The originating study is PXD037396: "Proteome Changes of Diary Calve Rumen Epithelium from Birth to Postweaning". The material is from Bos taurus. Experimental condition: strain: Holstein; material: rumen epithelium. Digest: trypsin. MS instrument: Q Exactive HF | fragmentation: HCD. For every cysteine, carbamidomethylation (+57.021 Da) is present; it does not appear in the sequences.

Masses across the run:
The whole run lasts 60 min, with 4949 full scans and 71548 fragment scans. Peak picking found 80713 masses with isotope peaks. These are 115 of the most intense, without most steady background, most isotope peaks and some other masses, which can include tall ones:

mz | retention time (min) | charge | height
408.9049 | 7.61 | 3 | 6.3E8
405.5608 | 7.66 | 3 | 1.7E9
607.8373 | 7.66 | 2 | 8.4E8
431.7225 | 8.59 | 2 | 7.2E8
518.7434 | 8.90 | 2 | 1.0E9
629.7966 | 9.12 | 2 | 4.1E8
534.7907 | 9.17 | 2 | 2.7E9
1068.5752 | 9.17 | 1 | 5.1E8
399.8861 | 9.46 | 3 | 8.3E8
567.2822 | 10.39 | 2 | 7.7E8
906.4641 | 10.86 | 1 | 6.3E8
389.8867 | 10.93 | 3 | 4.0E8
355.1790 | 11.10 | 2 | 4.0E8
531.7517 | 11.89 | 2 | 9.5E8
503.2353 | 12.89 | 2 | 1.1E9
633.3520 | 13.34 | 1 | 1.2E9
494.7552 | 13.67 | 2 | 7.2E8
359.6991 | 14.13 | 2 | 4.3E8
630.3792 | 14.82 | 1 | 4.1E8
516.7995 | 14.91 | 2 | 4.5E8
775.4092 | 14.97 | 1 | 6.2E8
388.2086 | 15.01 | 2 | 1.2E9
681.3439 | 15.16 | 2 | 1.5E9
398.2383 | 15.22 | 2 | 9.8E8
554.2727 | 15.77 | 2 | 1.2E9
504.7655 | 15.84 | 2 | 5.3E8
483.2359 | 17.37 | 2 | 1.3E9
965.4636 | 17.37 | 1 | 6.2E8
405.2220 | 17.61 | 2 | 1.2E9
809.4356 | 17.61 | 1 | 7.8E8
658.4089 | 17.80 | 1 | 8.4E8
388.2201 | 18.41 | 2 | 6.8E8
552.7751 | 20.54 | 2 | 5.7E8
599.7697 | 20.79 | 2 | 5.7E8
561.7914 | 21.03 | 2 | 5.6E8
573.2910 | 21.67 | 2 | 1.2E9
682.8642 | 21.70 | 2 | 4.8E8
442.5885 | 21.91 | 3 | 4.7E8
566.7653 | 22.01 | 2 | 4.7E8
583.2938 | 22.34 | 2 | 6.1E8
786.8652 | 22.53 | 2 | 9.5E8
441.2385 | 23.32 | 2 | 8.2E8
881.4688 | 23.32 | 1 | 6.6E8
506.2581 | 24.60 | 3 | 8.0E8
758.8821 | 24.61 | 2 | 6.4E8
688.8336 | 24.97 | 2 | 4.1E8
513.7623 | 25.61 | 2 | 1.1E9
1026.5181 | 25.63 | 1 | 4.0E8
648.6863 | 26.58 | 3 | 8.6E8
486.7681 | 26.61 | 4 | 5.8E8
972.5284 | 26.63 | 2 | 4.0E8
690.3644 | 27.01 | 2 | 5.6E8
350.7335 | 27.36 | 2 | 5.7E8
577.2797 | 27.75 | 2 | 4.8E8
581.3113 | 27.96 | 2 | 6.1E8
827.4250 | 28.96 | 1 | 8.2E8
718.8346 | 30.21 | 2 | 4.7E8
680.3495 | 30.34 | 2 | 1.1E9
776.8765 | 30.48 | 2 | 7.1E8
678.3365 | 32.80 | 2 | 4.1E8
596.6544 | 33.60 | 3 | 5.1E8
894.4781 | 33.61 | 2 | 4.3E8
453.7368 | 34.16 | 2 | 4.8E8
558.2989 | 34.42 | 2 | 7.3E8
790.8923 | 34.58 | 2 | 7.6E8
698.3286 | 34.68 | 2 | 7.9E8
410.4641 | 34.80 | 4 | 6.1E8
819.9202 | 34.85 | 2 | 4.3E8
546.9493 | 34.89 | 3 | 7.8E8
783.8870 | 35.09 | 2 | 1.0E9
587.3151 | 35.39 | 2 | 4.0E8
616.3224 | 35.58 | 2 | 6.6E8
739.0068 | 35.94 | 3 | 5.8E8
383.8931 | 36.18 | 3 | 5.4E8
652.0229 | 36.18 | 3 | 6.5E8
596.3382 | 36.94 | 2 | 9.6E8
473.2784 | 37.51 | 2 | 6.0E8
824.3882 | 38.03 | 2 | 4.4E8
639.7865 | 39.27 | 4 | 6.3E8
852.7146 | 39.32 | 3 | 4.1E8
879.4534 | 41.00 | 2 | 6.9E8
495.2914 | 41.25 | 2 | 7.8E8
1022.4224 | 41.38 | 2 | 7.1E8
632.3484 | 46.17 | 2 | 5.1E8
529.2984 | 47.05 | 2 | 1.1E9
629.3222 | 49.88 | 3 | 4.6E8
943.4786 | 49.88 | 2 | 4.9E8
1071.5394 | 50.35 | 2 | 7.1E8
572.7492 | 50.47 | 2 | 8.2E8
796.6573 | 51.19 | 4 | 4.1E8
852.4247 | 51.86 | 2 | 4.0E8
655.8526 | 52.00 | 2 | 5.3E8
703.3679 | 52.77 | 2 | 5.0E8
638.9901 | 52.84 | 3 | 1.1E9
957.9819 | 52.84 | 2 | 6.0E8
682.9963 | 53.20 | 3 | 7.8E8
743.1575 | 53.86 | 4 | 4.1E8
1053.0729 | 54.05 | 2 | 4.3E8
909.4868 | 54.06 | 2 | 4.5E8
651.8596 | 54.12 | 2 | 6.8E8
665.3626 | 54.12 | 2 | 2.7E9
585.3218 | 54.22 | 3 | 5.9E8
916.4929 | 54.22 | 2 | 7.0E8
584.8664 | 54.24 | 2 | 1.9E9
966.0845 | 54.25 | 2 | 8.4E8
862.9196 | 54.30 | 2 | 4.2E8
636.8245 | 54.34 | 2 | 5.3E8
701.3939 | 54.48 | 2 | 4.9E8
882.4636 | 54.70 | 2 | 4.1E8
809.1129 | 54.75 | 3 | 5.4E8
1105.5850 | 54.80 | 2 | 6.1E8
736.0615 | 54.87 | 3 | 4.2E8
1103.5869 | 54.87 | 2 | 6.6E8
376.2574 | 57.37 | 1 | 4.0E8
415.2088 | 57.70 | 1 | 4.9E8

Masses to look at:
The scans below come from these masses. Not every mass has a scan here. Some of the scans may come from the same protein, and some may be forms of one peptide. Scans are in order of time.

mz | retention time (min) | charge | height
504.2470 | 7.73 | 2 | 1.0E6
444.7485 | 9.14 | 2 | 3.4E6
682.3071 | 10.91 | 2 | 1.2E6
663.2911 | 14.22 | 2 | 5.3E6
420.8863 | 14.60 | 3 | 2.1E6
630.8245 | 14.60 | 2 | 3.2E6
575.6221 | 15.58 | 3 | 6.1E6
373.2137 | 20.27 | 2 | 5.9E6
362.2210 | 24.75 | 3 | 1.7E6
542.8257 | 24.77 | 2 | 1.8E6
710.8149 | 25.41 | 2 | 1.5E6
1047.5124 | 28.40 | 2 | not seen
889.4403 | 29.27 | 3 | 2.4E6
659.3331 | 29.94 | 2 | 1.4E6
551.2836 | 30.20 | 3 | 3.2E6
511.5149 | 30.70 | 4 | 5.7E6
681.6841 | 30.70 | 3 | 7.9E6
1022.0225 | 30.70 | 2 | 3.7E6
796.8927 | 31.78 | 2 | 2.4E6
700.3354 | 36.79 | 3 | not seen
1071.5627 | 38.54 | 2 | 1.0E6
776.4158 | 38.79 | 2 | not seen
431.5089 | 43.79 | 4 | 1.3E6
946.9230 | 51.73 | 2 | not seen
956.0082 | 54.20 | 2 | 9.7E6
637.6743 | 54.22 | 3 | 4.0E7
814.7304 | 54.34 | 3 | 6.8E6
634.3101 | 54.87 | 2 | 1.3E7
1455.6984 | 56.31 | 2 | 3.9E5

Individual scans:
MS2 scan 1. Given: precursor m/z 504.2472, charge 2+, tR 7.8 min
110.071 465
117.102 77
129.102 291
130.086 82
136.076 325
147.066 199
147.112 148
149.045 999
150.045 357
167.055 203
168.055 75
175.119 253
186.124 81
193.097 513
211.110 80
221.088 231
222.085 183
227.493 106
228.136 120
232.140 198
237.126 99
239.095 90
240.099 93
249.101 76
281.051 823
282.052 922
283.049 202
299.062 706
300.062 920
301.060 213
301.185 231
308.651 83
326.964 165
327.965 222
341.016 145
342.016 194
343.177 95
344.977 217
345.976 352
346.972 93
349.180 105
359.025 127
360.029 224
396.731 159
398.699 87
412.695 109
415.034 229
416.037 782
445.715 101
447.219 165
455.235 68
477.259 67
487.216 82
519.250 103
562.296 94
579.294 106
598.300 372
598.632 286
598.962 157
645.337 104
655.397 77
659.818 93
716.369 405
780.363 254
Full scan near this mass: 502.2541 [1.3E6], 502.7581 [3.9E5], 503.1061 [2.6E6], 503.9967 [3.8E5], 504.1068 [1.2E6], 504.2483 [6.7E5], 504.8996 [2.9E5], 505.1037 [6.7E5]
Peak labels:
  175.12 y1
  211.11 b2-NH3
  228.14 b2
  349.18 y3
  445.72 y8-H2O^2
  562.30 y5
  716.37 y7-CH4SO
  780.36 y7
Candidate sequences:
1. VQAM(ox)NVSSR 90%
From: EF-hand domain-containing protein D2 (EFHD2, A5D7A0)

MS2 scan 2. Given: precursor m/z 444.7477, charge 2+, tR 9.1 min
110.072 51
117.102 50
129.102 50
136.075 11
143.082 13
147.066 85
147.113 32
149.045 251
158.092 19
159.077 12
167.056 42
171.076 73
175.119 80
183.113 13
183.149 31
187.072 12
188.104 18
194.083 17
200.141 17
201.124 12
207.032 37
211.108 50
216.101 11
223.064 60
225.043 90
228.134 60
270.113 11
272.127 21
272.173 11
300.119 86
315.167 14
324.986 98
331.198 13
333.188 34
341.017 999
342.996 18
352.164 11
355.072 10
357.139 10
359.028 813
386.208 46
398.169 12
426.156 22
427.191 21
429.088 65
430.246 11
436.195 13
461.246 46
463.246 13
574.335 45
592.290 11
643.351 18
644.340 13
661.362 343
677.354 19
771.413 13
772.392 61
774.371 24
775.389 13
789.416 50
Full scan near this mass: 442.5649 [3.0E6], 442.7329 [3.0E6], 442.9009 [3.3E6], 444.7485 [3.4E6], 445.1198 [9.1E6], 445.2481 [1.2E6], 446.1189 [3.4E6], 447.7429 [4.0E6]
Peak labels:
  158.09 y1-NH3
  175.12 y1
  200.14 a2
  211.11 b2-NH3
  228.13 b2
  315.17 b3
  333.19 y3
  386.21 y7-H2O^2
  461.25 y4
  574.34 y5
  644.34 y6-NH3
  661.36 y6
  771.41 y7-H2O
  772.39 y7-NH3
  789.42 y7
Candidate sequences:
1. VQSLQSAR 95%
From: Periplakin (PPL, F1N2K8)

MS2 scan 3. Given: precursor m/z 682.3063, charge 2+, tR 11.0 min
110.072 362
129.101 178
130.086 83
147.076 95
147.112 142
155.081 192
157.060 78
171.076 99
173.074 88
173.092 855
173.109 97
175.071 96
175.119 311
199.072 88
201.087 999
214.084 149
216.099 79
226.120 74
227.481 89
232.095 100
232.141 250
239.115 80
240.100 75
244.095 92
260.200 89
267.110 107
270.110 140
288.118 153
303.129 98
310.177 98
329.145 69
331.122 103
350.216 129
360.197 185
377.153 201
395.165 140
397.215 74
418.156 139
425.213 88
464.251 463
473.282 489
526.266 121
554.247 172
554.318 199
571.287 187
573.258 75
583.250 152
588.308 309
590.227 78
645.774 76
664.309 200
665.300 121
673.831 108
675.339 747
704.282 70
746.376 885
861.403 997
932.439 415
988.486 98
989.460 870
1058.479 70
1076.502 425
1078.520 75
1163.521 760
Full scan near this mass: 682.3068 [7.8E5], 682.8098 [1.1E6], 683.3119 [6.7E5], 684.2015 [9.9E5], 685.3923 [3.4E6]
Peak labels:
  147.08 int. SS-CO
  157.06 int. SS-H2O
  173.09 a2
  175.07 int. SS
  175.12 y1
  201.09 b2
  216.10 int. SGA
  232.14 y2
  270.11 b3-H2O
  288.12 b3
  303.13 int. SSGA
  331.12 int. SGAD
  360.20 y3
  473.28 y4
  571.29 y5-NH3
  573.26 y12-H2O^2
  588.31 y5
  675.34 y6
  746.38 y7
  861.40 y8
  932.44 y9
  989.46 y10
  1058.48 y11-H2O
  1076.50 y11
  1163.52 y12
Candidate sequences:
1. AESSGADASDLQGR 99%
From: Periplakin (PPL, F1N2K8)

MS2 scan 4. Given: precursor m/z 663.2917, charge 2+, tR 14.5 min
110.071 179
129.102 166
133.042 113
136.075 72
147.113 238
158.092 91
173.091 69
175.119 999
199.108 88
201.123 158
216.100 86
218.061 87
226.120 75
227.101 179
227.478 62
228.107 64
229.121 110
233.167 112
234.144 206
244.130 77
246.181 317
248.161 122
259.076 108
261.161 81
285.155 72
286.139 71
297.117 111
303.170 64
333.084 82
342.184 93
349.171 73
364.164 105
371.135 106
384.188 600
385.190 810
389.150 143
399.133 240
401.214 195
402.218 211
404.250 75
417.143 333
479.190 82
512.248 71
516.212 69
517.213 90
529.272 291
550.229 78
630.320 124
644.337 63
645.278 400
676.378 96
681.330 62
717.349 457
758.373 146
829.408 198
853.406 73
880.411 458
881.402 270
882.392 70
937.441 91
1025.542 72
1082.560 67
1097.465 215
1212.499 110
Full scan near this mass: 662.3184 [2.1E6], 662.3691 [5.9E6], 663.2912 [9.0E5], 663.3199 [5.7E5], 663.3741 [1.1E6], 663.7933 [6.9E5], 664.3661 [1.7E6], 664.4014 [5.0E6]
Peak labels:
  133.04 C(cam) immonium
  136.08 Y immonium
  158.09 y1-NH3
  175.12 y1
  201.12 a2
  229.12 b2
  286.14 b3
  333.08 int. DGC
  512.25 y4-NH3
  529.27 y4
  630.32 y5
  717.35 y6
  880.41 y7
  1097.47 y9
  1212.50 y10
Candidate sequences:
1. LDGCYSTPQER 98%
From: Alpha-N-acetylgalactosaminidase (NAGA, Q58DH9)

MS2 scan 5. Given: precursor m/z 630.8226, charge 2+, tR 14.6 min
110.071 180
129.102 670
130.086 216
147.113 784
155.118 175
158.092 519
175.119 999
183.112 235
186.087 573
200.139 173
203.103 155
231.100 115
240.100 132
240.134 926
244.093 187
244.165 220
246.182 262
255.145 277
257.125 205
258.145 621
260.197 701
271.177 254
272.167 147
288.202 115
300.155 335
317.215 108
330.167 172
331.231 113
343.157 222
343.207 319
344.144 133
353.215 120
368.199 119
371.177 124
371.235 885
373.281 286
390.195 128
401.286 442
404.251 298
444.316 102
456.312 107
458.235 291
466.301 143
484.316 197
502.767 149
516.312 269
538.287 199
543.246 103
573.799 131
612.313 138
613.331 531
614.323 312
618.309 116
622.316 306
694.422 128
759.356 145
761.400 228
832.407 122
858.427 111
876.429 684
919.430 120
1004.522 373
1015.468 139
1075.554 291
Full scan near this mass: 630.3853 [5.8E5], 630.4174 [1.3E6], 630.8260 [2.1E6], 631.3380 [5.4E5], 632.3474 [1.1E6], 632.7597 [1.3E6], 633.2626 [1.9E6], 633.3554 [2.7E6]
Peak labels:
  129.10 y1-H2O
  130.09 y1-NH3
  147.11 y1
  158.09 a2
  186.09 b2
  240.10 b3-NH3
  240.13 int. SAV-H2O
  246.18 y2
  257.13 b3
  258.15 int. SAV
  271.18 int. AAK
  317.22 y3
  368.20 b4-NH3
  404.25 y4
  502.77 y9^2
  538.29 y10^2
  573.80 y11^2
  622.32 parent-NH3^2
  761.40 y7
  858.43 y8-H2O
  876.43 y8
  1004.52 y9
  1015.47 b10
  1075.55 y10
Candidate sequences:
1. NAAKDEIDSAVK 99%
From: Tryptophan--tRNA ligase, cytoplasmic (WARS1, P17248)

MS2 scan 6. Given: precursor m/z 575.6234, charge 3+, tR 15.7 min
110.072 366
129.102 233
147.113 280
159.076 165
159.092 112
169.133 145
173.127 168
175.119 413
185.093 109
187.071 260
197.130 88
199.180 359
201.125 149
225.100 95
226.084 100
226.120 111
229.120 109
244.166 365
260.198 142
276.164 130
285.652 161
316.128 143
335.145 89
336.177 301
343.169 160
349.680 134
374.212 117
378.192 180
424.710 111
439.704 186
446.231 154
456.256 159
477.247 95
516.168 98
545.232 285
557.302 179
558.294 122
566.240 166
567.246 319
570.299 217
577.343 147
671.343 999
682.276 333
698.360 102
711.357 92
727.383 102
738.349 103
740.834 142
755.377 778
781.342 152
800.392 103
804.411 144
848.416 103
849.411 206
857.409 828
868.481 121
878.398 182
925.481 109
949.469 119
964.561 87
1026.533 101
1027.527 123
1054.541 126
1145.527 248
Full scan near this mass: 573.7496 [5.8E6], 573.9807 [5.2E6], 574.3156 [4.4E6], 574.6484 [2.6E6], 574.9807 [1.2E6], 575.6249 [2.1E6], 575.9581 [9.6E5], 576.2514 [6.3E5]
Peak labels:
  159.08 int. AD-CO
  175.12 y1
  185.09 int. SP
  187.07 int. AD
  226.12 int. PQ
  285.65 b5^2
  336.18 y6^2
  343.17 b3
  349.68 b6^2
  378.19 b7^2
  446.23 y4
  456.26 b4
  477.25 y9-NH3^2
  570.30 b5
  671.34 y6
  698.36 b6
  727.38 a7
  738.35 b7-NH3
  755.38 b7
  800.39 y7
  857.41 y8
  925.48 b9
  1026.53 a10
  1027.53 y10
  1054.54 b10
Candidate sequences:
1. RADLNQGIGEPQSPSR 99%
From: EF-hand domain-containing protein D2 (EFHD2, A5D7A0)

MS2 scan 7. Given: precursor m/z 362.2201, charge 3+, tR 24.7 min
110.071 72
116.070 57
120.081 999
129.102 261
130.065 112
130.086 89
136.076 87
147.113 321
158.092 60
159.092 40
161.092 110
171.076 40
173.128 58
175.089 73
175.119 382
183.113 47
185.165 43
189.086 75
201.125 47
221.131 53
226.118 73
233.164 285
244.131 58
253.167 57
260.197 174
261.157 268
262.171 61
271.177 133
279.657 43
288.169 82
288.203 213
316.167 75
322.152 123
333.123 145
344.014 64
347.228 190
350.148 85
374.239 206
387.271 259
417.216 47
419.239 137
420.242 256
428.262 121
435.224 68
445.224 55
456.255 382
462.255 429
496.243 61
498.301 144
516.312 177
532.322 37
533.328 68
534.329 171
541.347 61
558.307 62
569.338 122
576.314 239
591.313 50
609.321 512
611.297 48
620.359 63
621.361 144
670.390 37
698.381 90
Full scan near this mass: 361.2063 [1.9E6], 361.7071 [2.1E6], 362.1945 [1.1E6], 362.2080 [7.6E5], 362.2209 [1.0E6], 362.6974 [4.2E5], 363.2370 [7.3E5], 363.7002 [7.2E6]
Peak labels:
  158.09 y1-NH3
  175.12 y1
  253.17 b2-NH3
  271.18 y2-NH3
  288.20 y2
  387.27 y3
  428.26 a4
  456.26 b4
  498.30 y4-H2O
  516.31 y4
  541.35 a5
  569.34 b5
  670.39 a6
  698.38 b6
Candidate sequences:
1. LRGELEVLR 99%
From: Periplakin (PPL, F1N2K8)

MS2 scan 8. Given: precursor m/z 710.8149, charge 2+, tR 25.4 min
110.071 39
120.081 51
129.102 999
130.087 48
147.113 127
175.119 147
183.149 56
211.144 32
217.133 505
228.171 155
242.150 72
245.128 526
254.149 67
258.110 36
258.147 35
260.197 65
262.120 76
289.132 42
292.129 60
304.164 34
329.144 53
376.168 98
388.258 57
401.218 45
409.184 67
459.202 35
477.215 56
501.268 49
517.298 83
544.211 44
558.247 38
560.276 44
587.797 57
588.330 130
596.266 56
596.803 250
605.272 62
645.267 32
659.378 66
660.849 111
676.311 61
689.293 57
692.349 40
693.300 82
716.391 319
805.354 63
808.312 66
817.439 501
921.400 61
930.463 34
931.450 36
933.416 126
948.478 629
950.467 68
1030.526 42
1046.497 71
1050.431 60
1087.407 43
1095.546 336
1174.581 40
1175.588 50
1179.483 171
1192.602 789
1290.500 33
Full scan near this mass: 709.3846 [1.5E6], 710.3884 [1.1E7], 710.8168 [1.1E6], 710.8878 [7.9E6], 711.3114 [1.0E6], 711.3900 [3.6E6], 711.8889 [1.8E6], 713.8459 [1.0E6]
Peak labels:
  175.12 y1
  242.15 b2
  304.16 y2
  645.27 y10-H2O^2
  808.31 y6
  921.40 y7
  1050.43 y8
  1179.48 y9
  1290.50 y10-NH3
Candidate sequences:
1. IQEELDEEMER 90%
From: Periplakin (PPL, F1N2K8)

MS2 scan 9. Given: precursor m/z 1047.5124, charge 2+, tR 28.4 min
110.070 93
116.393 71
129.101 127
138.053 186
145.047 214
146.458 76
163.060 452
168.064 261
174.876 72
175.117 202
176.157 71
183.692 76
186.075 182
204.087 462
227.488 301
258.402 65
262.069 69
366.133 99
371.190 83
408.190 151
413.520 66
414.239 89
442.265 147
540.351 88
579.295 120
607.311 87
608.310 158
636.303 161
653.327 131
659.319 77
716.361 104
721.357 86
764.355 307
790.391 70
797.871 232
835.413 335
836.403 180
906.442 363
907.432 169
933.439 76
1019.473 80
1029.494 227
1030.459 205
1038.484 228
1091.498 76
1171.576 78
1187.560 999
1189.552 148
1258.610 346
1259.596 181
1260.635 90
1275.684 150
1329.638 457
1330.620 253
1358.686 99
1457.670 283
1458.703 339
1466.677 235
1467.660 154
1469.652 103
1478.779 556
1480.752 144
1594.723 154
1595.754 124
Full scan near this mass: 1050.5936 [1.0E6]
Peak labels:
  110.07 H immonium
  175.12 y1
  371.19 int. AVEA
  414.24 y4
  608.31 a7
  636.30 b7
  716.36 y7
  764.36 b8
  797.87 y15^2
  835.41 b9
  906.44 b10
  933.44 y18^2
  1038.48 parent-NH3^2
  1187.56 y11
  1258.61 y12
  1329.64 y13
  1457.67 y14
  1594.72 y15
Candidate sequences:
1. GAVEAAHQAAPGWMSQSPAAR at M+1 90%
From: Aldehyde dehydrogenase family 16 member A1 (ALDH16A1, A6QR56)

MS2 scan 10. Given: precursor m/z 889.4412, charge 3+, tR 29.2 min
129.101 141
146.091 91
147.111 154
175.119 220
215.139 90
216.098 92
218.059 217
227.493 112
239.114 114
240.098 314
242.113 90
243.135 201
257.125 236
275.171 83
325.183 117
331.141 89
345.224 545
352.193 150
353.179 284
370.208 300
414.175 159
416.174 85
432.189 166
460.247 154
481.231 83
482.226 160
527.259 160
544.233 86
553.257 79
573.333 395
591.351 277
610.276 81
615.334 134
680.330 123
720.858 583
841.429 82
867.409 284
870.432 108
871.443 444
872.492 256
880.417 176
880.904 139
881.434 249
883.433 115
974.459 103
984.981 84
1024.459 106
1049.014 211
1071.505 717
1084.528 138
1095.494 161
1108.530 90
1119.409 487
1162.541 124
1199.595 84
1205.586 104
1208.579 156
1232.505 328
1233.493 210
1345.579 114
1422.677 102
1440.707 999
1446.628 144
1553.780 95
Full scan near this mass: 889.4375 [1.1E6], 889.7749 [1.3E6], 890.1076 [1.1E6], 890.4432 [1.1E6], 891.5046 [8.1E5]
Peak labels:
  129.10 y1-H2O
  147.11 y1
  215.14 int. LE-CO
  216.10 int. SQ
  239.11 b2-H2O
  240.10 b2-NH3
  242.11 int. PGS
  243.14 int. LE
  257.13 b2
  352.19 b3-H2O
  353.18 b3-NH3
  370.21 b3
  416.17 int. ASQE
  481.23 b4-H2O
  482.23 b4-NH3
  527.26 y10-H2O^2
  553.26 b5-NH3
  610.28 b6-NH3
  680.33 b7-H2O
  720.86 y14^2
  883.43 parent-H2O^3
  974.46 y9
  984.98 y19^2
  1024.46 b10-H2O
  1049.01 y21^2
  1071.51 y10
  1084.53 y22^2
  1095.49 b11-H2O
  1108.53 b23-NH3^2
  1199.60 y11
  1205.59 y24^2
  1208.58 b12-H2O
  1422.68 y14-H2O
  1440.71 y14
  1553.78 y15
Candidate sequences:
1. QQLEAGASQEALPGSKPGPGAEETWK 90%
From: Periplakin (PPL, F1N2K8)

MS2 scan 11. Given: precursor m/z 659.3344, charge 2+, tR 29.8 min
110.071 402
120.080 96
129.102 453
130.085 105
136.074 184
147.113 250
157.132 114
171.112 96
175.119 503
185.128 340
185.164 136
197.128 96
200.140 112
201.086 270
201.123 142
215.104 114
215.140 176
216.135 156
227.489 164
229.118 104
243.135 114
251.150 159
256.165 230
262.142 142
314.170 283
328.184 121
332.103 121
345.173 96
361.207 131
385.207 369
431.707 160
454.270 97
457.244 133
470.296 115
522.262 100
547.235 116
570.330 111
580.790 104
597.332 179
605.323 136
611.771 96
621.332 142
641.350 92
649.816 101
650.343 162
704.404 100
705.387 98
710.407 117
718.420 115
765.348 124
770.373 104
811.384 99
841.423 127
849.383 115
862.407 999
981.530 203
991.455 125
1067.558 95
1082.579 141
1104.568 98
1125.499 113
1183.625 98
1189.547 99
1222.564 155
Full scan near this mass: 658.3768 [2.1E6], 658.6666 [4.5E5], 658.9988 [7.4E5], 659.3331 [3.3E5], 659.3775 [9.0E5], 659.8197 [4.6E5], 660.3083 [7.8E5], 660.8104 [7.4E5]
Peak labels:
  120.08 F immonium
  136.07 Y immonium
  175.12 y1
  200.14 b2
  841.42 y7
Candidate sequences:
1. KANYAVDAYFR 90%
From: SWI/SNF related, matrix associated, actin dependent regulator of chromatin, subfamily a, member 5 (SMARCA5, A0A3Q1M384)

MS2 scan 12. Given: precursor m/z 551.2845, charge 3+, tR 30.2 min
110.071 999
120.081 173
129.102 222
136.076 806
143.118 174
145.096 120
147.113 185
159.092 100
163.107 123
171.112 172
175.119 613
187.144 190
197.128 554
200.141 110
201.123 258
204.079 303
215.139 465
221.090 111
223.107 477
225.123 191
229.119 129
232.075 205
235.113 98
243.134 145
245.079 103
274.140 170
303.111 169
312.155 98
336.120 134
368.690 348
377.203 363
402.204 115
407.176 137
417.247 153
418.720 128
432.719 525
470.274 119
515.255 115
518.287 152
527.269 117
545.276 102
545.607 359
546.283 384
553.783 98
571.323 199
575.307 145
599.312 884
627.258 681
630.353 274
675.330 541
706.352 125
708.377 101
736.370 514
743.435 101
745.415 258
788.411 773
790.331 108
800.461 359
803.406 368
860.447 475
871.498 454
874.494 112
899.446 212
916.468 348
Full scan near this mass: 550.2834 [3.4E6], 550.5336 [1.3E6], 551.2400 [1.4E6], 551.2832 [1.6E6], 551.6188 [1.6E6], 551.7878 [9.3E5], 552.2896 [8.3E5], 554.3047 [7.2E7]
Peak labels:
  110.07 H immonium
  175.12 y1
  368.69 b6^2
  417.25 y3
  432.72 b7^2
  470.27 b4
  527.27 y8^2
  545.28 parent-H2O^3
  545.61 parent-NH3^3
  546.28 y4
  553.78 b9^2
  571.32 a5
  599.31 b5
  675.33 y5
  708.38 a6
  736.37 b6
  788.41 y6
  899.45 y7-NH3
  916.47 y7
Candidate sequences:
1. RAELEHQLEELER 99%
From: Periplakin (PPL, F1N2K8)

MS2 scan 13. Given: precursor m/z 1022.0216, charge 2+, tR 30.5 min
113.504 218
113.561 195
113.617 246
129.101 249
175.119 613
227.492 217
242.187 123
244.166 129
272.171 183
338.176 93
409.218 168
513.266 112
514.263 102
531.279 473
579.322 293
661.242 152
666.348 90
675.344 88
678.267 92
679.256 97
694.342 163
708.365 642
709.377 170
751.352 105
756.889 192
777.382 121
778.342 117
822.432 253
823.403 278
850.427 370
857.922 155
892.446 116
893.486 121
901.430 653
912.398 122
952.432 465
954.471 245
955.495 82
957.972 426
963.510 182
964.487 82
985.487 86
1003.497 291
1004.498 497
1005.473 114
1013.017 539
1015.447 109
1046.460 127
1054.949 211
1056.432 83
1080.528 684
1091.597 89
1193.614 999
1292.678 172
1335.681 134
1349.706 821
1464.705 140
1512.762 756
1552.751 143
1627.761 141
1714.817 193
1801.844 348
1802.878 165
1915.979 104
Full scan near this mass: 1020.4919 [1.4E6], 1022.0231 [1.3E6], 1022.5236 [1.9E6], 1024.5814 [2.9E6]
Peak labels:
  175.12 y1
  242.19 b2
  338.18 y2
  409.22 y3
  513.27 b5-H2O
  531.28 b5
  579.32 y5
  666.35 y12-H2O^2
  675.34 y12^2
  694.34 b6
  708.37 y6
  751.35 b7
  756.89 y13^2
  822.43 a8
  823.40 y7
  850.43 b8
  857.92 y15^2
  901.43 y16^2
  952.43 y8
  957.97 y17^2
  963.51 b9
  1013.02 parent-H2O^2
  1080.53 y9
  1091.60 b10
  1193.61 y10
  1292.68 y11
  1335.68 b12
  1349.71 y12
  1464.71 b13
  1512.76 y13
  1714.82 y15
  1801.84 y16
Candidate sequences:
1. KLSSDYGVLKEDEGIAYR 99%
From: Peroxiredoxin-2 (PRDX2, Q9BGI3)

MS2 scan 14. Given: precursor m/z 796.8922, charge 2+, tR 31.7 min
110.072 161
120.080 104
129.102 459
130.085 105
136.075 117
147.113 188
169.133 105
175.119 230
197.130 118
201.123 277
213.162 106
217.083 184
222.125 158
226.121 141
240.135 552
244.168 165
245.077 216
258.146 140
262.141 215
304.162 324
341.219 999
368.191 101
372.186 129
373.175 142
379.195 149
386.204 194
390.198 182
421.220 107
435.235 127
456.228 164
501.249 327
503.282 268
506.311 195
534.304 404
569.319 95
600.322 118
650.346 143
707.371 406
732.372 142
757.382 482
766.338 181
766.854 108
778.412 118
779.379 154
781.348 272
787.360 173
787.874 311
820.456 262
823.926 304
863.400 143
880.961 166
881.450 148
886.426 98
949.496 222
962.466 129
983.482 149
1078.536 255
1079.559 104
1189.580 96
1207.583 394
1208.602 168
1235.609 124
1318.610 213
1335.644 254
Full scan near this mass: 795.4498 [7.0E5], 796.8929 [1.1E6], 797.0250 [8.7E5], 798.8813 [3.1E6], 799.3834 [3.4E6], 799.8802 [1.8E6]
Peak labels:
  120.08 F immonium
  129.10 y1-H2O
  130.09 y1-NH3
  147.11 y1
  240.14 b2-H2O
  258.15 b2
  262.14 y2
  368.19 b3-H2O
  372.19 y3-H2O
  373.18 y3-NH3
  386.20 b3
  390.20 y3
  503.28 y4
  650.35 y5
  707.37 y6
  732.37 y12^2
  820.46 y7
  949.50 y8
  1078.54 y9
  1189.58 y10-H2O
  1207.58 y10
  1318.61 y11-NH3
  1335.64 y11
Candidate sequences:
1. EKQEEELGFLQDK 99%
From: Periplakin (PPL, F1N2K8)

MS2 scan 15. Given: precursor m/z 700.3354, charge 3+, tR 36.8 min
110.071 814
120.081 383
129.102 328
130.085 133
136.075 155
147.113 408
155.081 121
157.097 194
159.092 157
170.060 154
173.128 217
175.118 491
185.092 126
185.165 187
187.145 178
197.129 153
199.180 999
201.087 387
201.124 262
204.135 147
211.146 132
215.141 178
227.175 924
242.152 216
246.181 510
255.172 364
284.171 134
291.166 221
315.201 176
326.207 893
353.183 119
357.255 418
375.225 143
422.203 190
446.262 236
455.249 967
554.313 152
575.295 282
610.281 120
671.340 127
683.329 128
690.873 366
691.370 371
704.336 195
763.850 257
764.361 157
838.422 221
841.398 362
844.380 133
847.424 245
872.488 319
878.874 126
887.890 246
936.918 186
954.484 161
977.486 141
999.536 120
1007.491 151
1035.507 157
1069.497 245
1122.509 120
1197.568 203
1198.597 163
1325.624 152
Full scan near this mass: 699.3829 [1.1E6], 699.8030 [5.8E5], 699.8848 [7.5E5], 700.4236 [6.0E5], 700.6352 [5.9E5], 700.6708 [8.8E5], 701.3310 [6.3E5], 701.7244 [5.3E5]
Peak labels:
  110.07 H immonium
  159.09 W immonium
  175.12 y1
  199.18 a2
  227.18 b2
  575.30 y4
  704.34 y5
  763.85 y12^2
  841.40 y6
  878.87 y14-NH3^2
  936.92 y15^2
  954.48 y7
  1069.50 y8
  1197.57 y9
  1325.62 y10
Candidate sequences:
1. ILVSCSNQQDLHEWVDR 99%
From: Rho guanine nucleotide exchange factor 7 (ARHGEF7, F1MBM9)

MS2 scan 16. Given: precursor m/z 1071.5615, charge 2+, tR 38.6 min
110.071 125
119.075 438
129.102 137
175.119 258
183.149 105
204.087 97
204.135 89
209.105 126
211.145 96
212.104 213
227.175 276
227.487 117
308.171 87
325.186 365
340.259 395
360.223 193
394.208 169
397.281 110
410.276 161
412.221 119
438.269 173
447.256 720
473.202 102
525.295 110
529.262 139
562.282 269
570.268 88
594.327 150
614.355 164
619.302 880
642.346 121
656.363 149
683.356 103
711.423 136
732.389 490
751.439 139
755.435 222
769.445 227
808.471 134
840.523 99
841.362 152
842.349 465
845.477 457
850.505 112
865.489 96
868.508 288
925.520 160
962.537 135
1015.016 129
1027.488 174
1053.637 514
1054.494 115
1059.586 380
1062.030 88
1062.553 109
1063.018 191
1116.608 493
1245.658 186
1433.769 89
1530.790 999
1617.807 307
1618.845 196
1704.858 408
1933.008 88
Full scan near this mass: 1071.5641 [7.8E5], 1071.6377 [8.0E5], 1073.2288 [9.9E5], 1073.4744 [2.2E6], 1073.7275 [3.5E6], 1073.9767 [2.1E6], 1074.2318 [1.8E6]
Peak labels:
  175.12 y1
  183.15 a2
  211.15 b2
  325.19 b3
  410.28 a4
  412.22 int. PNLS
  438.27 b4
  525.30 b5
  594.33 b6-H2O
  614.36 y6
  711.42 y7
  808.47 y8
  865.49 y9
  962.54 y10
  1015.02 y21^2
  1059.59 y11
  1062.55 parent-H2O^2
  1116.61 y12
  1245.66 y13
  1530.79 y16
  1617.81 y17
  1704.86 y18
Candidate sequences:
1. LPNLSSPSTEGPPGPPPGTALR 99%
From: Target of myb1 membrane trafficking protein (TOM1, A0A3Q1MAL1)

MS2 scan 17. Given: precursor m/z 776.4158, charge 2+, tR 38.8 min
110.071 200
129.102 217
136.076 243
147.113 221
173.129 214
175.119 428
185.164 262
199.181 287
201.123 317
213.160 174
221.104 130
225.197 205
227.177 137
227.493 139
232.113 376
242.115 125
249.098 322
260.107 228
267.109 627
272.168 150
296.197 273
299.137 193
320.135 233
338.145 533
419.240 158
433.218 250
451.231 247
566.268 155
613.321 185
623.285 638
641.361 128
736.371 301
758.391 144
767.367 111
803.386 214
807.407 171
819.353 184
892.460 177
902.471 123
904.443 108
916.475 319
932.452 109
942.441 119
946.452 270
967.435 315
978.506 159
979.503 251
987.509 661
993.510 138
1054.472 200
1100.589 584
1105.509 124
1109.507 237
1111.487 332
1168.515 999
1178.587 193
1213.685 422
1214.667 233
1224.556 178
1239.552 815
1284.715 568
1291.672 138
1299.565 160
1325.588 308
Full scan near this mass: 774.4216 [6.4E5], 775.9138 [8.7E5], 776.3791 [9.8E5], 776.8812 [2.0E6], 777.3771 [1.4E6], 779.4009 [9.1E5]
Peak labels:
  110.07 H immonium
  175.12 y1
  249.10 b2-H2O
  267.11 b2
  320.14 b3-H2O
  338.15 b3
  433.22 b4-H2O
  451.23 b4
  803.39 y6
  916.48 y7
  987.51 y8
  1100.59 y9
  1213.69 y10
  1284.72 y11
Candidate sequences:
1. EHALLALQLEEER at M+1 99%
From: Periplakin (PPL, F1N2K8)

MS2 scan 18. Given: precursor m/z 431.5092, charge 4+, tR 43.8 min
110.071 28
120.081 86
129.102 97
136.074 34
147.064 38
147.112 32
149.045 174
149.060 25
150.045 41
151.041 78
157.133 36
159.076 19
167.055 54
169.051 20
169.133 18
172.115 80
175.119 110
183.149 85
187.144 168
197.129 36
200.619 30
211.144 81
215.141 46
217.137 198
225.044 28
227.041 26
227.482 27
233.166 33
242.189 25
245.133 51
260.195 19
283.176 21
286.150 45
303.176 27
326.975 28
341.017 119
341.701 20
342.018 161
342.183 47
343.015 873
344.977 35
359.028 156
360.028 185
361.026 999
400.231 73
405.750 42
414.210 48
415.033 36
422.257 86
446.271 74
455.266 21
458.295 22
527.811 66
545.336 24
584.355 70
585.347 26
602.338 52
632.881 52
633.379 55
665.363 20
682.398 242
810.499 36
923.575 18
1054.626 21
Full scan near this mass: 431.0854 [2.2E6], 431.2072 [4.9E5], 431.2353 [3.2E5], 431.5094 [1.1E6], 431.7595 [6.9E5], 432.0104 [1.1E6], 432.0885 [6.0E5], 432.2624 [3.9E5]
Peak labels:
  175.12 y1
  200.62 y4^2
  217.14 a2
  245.13 b2
  283.18 int. KPG
  286.15 y3-NH3
  303.18 y3
  341.70 y7^2
  342.18 int. PLM
  400.23 y4
  405.75 y8^2
  422.26 y12^3
  455.27 int. LPLM
  527.81 y10^2
  584.36 y11^2
  585.35 y6
  632.88 y12^2
  633.38 y12^2 isotope
  665.36 y7-NH3
  682.40 y7
  810.50 y8
  923.58 y9
  1054.63 y10
Candidate sequences:
1. MLTLPLMLKPGKPAGR 99%
From: Copine-1 (CPNE1, Q08DB4)

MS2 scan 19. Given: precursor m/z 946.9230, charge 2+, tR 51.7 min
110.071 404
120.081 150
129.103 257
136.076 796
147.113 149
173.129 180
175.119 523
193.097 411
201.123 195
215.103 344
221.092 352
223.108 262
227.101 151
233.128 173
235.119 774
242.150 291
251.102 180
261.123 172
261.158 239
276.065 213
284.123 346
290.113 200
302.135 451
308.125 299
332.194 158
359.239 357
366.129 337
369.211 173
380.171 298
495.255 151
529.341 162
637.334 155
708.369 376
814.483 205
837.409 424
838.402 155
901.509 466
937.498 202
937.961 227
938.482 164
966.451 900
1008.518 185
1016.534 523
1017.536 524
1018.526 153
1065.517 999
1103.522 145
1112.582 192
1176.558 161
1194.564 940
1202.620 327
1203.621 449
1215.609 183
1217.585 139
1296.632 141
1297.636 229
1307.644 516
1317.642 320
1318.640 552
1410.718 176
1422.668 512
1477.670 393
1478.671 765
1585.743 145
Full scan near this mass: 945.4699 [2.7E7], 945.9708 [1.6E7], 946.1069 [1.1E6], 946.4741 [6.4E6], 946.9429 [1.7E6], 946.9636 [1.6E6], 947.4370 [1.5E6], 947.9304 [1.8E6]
Peak labels:
  136.08 Y immonium
  175.12 y1
  193.10 a2
  221.09 b2
  290.11 b3-H2O
  308.13 b3
  359.24 y3
  366.13 int. SYD
  637.33 y5
  708.37 y6
  837.41 y7
  966.45 y8
  1065.52 y9
  1176.56 y10-H2O
  1194.56 y10
  1307.64 y11
  1422.67 y12
  1585.74 y13
Candidate sequences:
1. GYSYDLEVEEAYDLAR 90%
From: Proteasome subunit beta type-5 (PSMB5, Q32KL2)

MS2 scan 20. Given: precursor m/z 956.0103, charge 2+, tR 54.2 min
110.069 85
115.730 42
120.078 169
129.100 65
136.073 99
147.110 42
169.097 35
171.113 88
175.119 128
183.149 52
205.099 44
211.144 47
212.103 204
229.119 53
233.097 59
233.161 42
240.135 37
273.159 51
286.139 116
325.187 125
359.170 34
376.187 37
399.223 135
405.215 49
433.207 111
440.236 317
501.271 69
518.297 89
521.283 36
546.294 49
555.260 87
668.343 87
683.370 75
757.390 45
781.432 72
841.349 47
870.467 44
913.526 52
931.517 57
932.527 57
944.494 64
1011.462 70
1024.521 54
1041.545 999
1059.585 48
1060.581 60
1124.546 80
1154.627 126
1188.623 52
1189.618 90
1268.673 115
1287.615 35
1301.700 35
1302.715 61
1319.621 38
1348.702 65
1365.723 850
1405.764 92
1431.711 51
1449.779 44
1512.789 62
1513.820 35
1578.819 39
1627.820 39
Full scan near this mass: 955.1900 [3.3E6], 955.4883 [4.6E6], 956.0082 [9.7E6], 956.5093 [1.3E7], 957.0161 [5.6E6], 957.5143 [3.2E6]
Peak labels:
  110.07 H immonium
  120.08 F immonium
  136.07 Y immonium
  171.11 b2
  175.12 y1
  183.15 int. LP-CO
  211.14 int. LP
  212.10 int. PN
  229.12 int. LD
  286.14 int. GLD
  325.19 int. PNL
  359.17 int. FPN
  376.19 int. LDF
  399.22 b4
  433.21 int. GLDF
  440.24 y4
  518.30 a5
  521.28 y9^2
  546.29 b5
  555.26 y5
  668.34 y6
  683.37 y12^2
  757.39 b7
  781.43 y7
  870.47 b8
  944.49 y8
  1024.52 y9-NH3
  1041.55 y9
  1154.63 y10
  1268.67 y11
  1348.70 y12-NH3
  1365.72 y12
  1512.79 y13
  1627.82 y14
Candidate sequences:
1. LGLDFPNLPYLIDGAHR 99%
From: Glutathione S-transferase (LOC783879, F6QEM8)

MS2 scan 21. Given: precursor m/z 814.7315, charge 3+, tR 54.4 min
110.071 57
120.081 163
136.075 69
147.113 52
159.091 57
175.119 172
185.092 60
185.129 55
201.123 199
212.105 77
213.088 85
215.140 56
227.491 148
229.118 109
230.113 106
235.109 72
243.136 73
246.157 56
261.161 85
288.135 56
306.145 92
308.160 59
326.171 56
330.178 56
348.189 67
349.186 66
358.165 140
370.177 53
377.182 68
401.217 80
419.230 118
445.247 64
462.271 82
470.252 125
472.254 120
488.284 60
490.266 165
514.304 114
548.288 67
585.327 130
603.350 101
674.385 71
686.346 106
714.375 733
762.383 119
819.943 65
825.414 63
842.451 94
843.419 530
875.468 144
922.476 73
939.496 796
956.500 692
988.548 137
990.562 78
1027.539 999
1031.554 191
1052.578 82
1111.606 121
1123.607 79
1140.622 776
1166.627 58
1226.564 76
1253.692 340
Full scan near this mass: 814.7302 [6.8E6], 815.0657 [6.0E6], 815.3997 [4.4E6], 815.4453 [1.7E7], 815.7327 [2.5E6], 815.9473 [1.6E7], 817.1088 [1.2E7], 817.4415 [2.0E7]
Peak labels:
  110.07 H immonium
  175.12 y1
  213.09 b2-H2O
  326.17 b3-H2O
  470.25 y9^2
  686.35 y6
  825.41 y8-NH3
  842.45 y8
  922.48 y9-NH3
  939.50 y9
  1052.58 y10
  1166.63 y11
Candidate sequences:
1. ETIEDVEEMLSNLPGVTSVHSR 90%
From: 26S proteasome non-ATPase regulatory subunit 13 (PSMD13, Q5E964)
Probably co-isolated: AASFLLALEPELEAR (2+, m/z 815.45): b3 230.11, b4 377.18, y4 488.28, b5 490.27, b6 603.35, b7 674.39, y6 714.38, y7 843.42, y8 956.50, y9 1027.54, y10 1140.62

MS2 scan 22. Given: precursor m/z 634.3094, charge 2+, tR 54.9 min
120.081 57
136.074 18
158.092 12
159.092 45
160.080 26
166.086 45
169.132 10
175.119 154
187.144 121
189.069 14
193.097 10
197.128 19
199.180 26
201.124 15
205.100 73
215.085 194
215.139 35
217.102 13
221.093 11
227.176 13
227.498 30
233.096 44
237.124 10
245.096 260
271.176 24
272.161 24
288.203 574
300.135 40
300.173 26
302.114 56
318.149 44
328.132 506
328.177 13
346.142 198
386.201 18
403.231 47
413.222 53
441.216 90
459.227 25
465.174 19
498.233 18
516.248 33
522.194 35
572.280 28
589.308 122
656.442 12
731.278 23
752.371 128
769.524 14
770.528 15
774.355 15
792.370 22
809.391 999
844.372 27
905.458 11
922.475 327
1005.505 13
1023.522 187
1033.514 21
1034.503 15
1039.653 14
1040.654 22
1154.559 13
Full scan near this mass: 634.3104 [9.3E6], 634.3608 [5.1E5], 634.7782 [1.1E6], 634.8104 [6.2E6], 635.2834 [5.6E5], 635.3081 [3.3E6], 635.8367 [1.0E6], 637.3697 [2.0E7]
Peak labels:
  136.07 Y immonium
  158.09 y1-NH3
  159.09 W immonium
  175.12 y1
  187.14 int. TL-CO
  193.10 int. GY-CO
  197.13 int. TL-H2O
  205.10 int. MT-CO
  215.09 int. MT-H2O
  215.14 int. TL
  217.10 a2
  221.09 int. GY
  233.10 int. MT
  245.10 b2
  271.18 y2-NH3
  272.16 int. TLG
  288.20 y2
  302.11 int. WD
  318.15 a3
  328.13 b3-H2O
  346.14 b3
  386.20 y3-NH3
  403.23 y3
  441.22 b4-H2O
  459.23 b4
  465.17 int. YWD
  498.23 b5-H2O
  516.25 b5
  522.19 int. GYWD
  572.28 y4-NH3
  589.31 y4
  752.37 y5
  792.37 y6-NH3
  809.39 y6
  905.46 y7-NH3
  922.48 y7
  1005.51 y8-H2O
  1023.52 y8
  1154.56 y9
Candidate sequences:
1. (ac)-AMTLGYWDIR 99%
From: Glutathione S-transferase (LOC783879, F6QEM8)

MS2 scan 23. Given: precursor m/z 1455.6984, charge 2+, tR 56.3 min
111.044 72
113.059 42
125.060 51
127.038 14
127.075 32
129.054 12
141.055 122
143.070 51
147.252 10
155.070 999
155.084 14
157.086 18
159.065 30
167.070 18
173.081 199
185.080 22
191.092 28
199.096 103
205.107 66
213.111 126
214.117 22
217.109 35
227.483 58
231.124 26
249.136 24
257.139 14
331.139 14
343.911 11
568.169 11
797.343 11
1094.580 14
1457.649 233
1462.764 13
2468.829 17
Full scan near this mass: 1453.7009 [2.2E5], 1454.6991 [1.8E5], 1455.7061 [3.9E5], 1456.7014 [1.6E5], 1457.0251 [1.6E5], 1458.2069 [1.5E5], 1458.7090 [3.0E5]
Peak labels: nothing assigned
Candidate sequences: unassigned

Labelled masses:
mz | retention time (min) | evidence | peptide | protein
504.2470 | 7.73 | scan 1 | VQAM(ox)NVSSR | EFHD2
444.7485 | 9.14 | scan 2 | VQSLQSAR | PPL
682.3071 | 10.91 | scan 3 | AESSGADASDLQGR | PPL
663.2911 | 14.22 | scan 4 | LDGCYSTPQER | NAGA
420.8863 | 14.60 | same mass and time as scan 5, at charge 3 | NAAKDEIDSAVK | WARS1
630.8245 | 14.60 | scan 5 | NAAKDEIDSAVK | WARS1
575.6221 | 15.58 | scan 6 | RADLNQGIGEPQSPSR | EFHD2
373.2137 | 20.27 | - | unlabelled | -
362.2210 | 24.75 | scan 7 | LRGELEVLR | PPL
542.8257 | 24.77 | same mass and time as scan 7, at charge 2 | LRGELEVLR | PPL
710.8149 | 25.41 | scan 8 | IQEELDEEMER | PPL
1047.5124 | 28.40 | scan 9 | GAVEAAHQAAPGWMSQSPAAR at M+1 | ALDH16A1
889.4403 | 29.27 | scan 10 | QQLEAGASQEALPGSKPGPGAEETWK | PPL
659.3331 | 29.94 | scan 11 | KANYAVDAYFR | SMARCA5
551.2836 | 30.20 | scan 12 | RAELEHQLEELER | PPL
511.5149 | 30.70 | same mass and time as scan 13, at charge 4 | KLSSDYGVLKEDEGIAYR | PRDX2
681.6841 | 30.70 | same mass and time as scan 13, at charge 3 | KLSSDYGVLKEDEGIAYR | PRDX2
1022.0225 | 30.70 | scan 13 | KLSSDYGVLKEDEGIAYR | PRDX2
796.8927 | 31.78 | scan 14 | EKQEEELGFLQDK | PPL
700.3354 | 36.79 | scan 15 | ILVSCSNQQDLHEWVDR | ARHGEF7
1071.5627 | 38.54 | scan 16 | LPNLSSPSTEGPPGPPPGTALR | TOM1
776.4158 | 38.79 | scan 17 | EHALLALQLEEER at M+1 | PPL
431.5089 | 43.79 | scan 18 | MLTLPLMLKPGKPAGR | CPNE1
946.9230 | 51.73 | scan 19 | GYSYDLEVEEAYDLAR | PSMB5
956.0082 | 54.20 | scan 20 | LGLDFPNLPYLIDGAHR | Glutathione S-transferase (F6QEM8)
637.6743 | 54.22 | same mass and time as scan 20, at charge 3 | LGLDFPNLPYLIDGAHR | Glutathione S-transferase (F6QEM8)
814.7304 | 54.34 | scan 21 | ETIEDVEEMLSNLPGVTSVHSR | PSMD13
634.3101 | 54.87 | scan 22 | (ac)-AMTLGYWDIR | Glutathione S-transferase (F6QEM8)
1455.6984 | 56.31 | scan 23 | unlabelled | -

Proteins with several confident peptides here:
- Scans 1 and 6: 2 peptides of EF-hand domain-containing protein D2 (EFHD2, A5D7A0). These scans cover residues 64-79 and 200-208 of its 242 residues.
- Scans 2, 3, 7, 8, 10, 12, 14 and 17: 8 peptides of Periplakin (PPL, F1N2K8). These scans cover residues 604-617, 834-841, 981-1017, 1125-1133, 1197-1209, 1508-1520 and 1570-1582 of its 1871 residues.
- Scans 20 and 22: 2 peptides of Glutathione S-transferase (LOC783879, F6QEM8). These scans cover residues 2-11 and 78-94 of its 243 residues.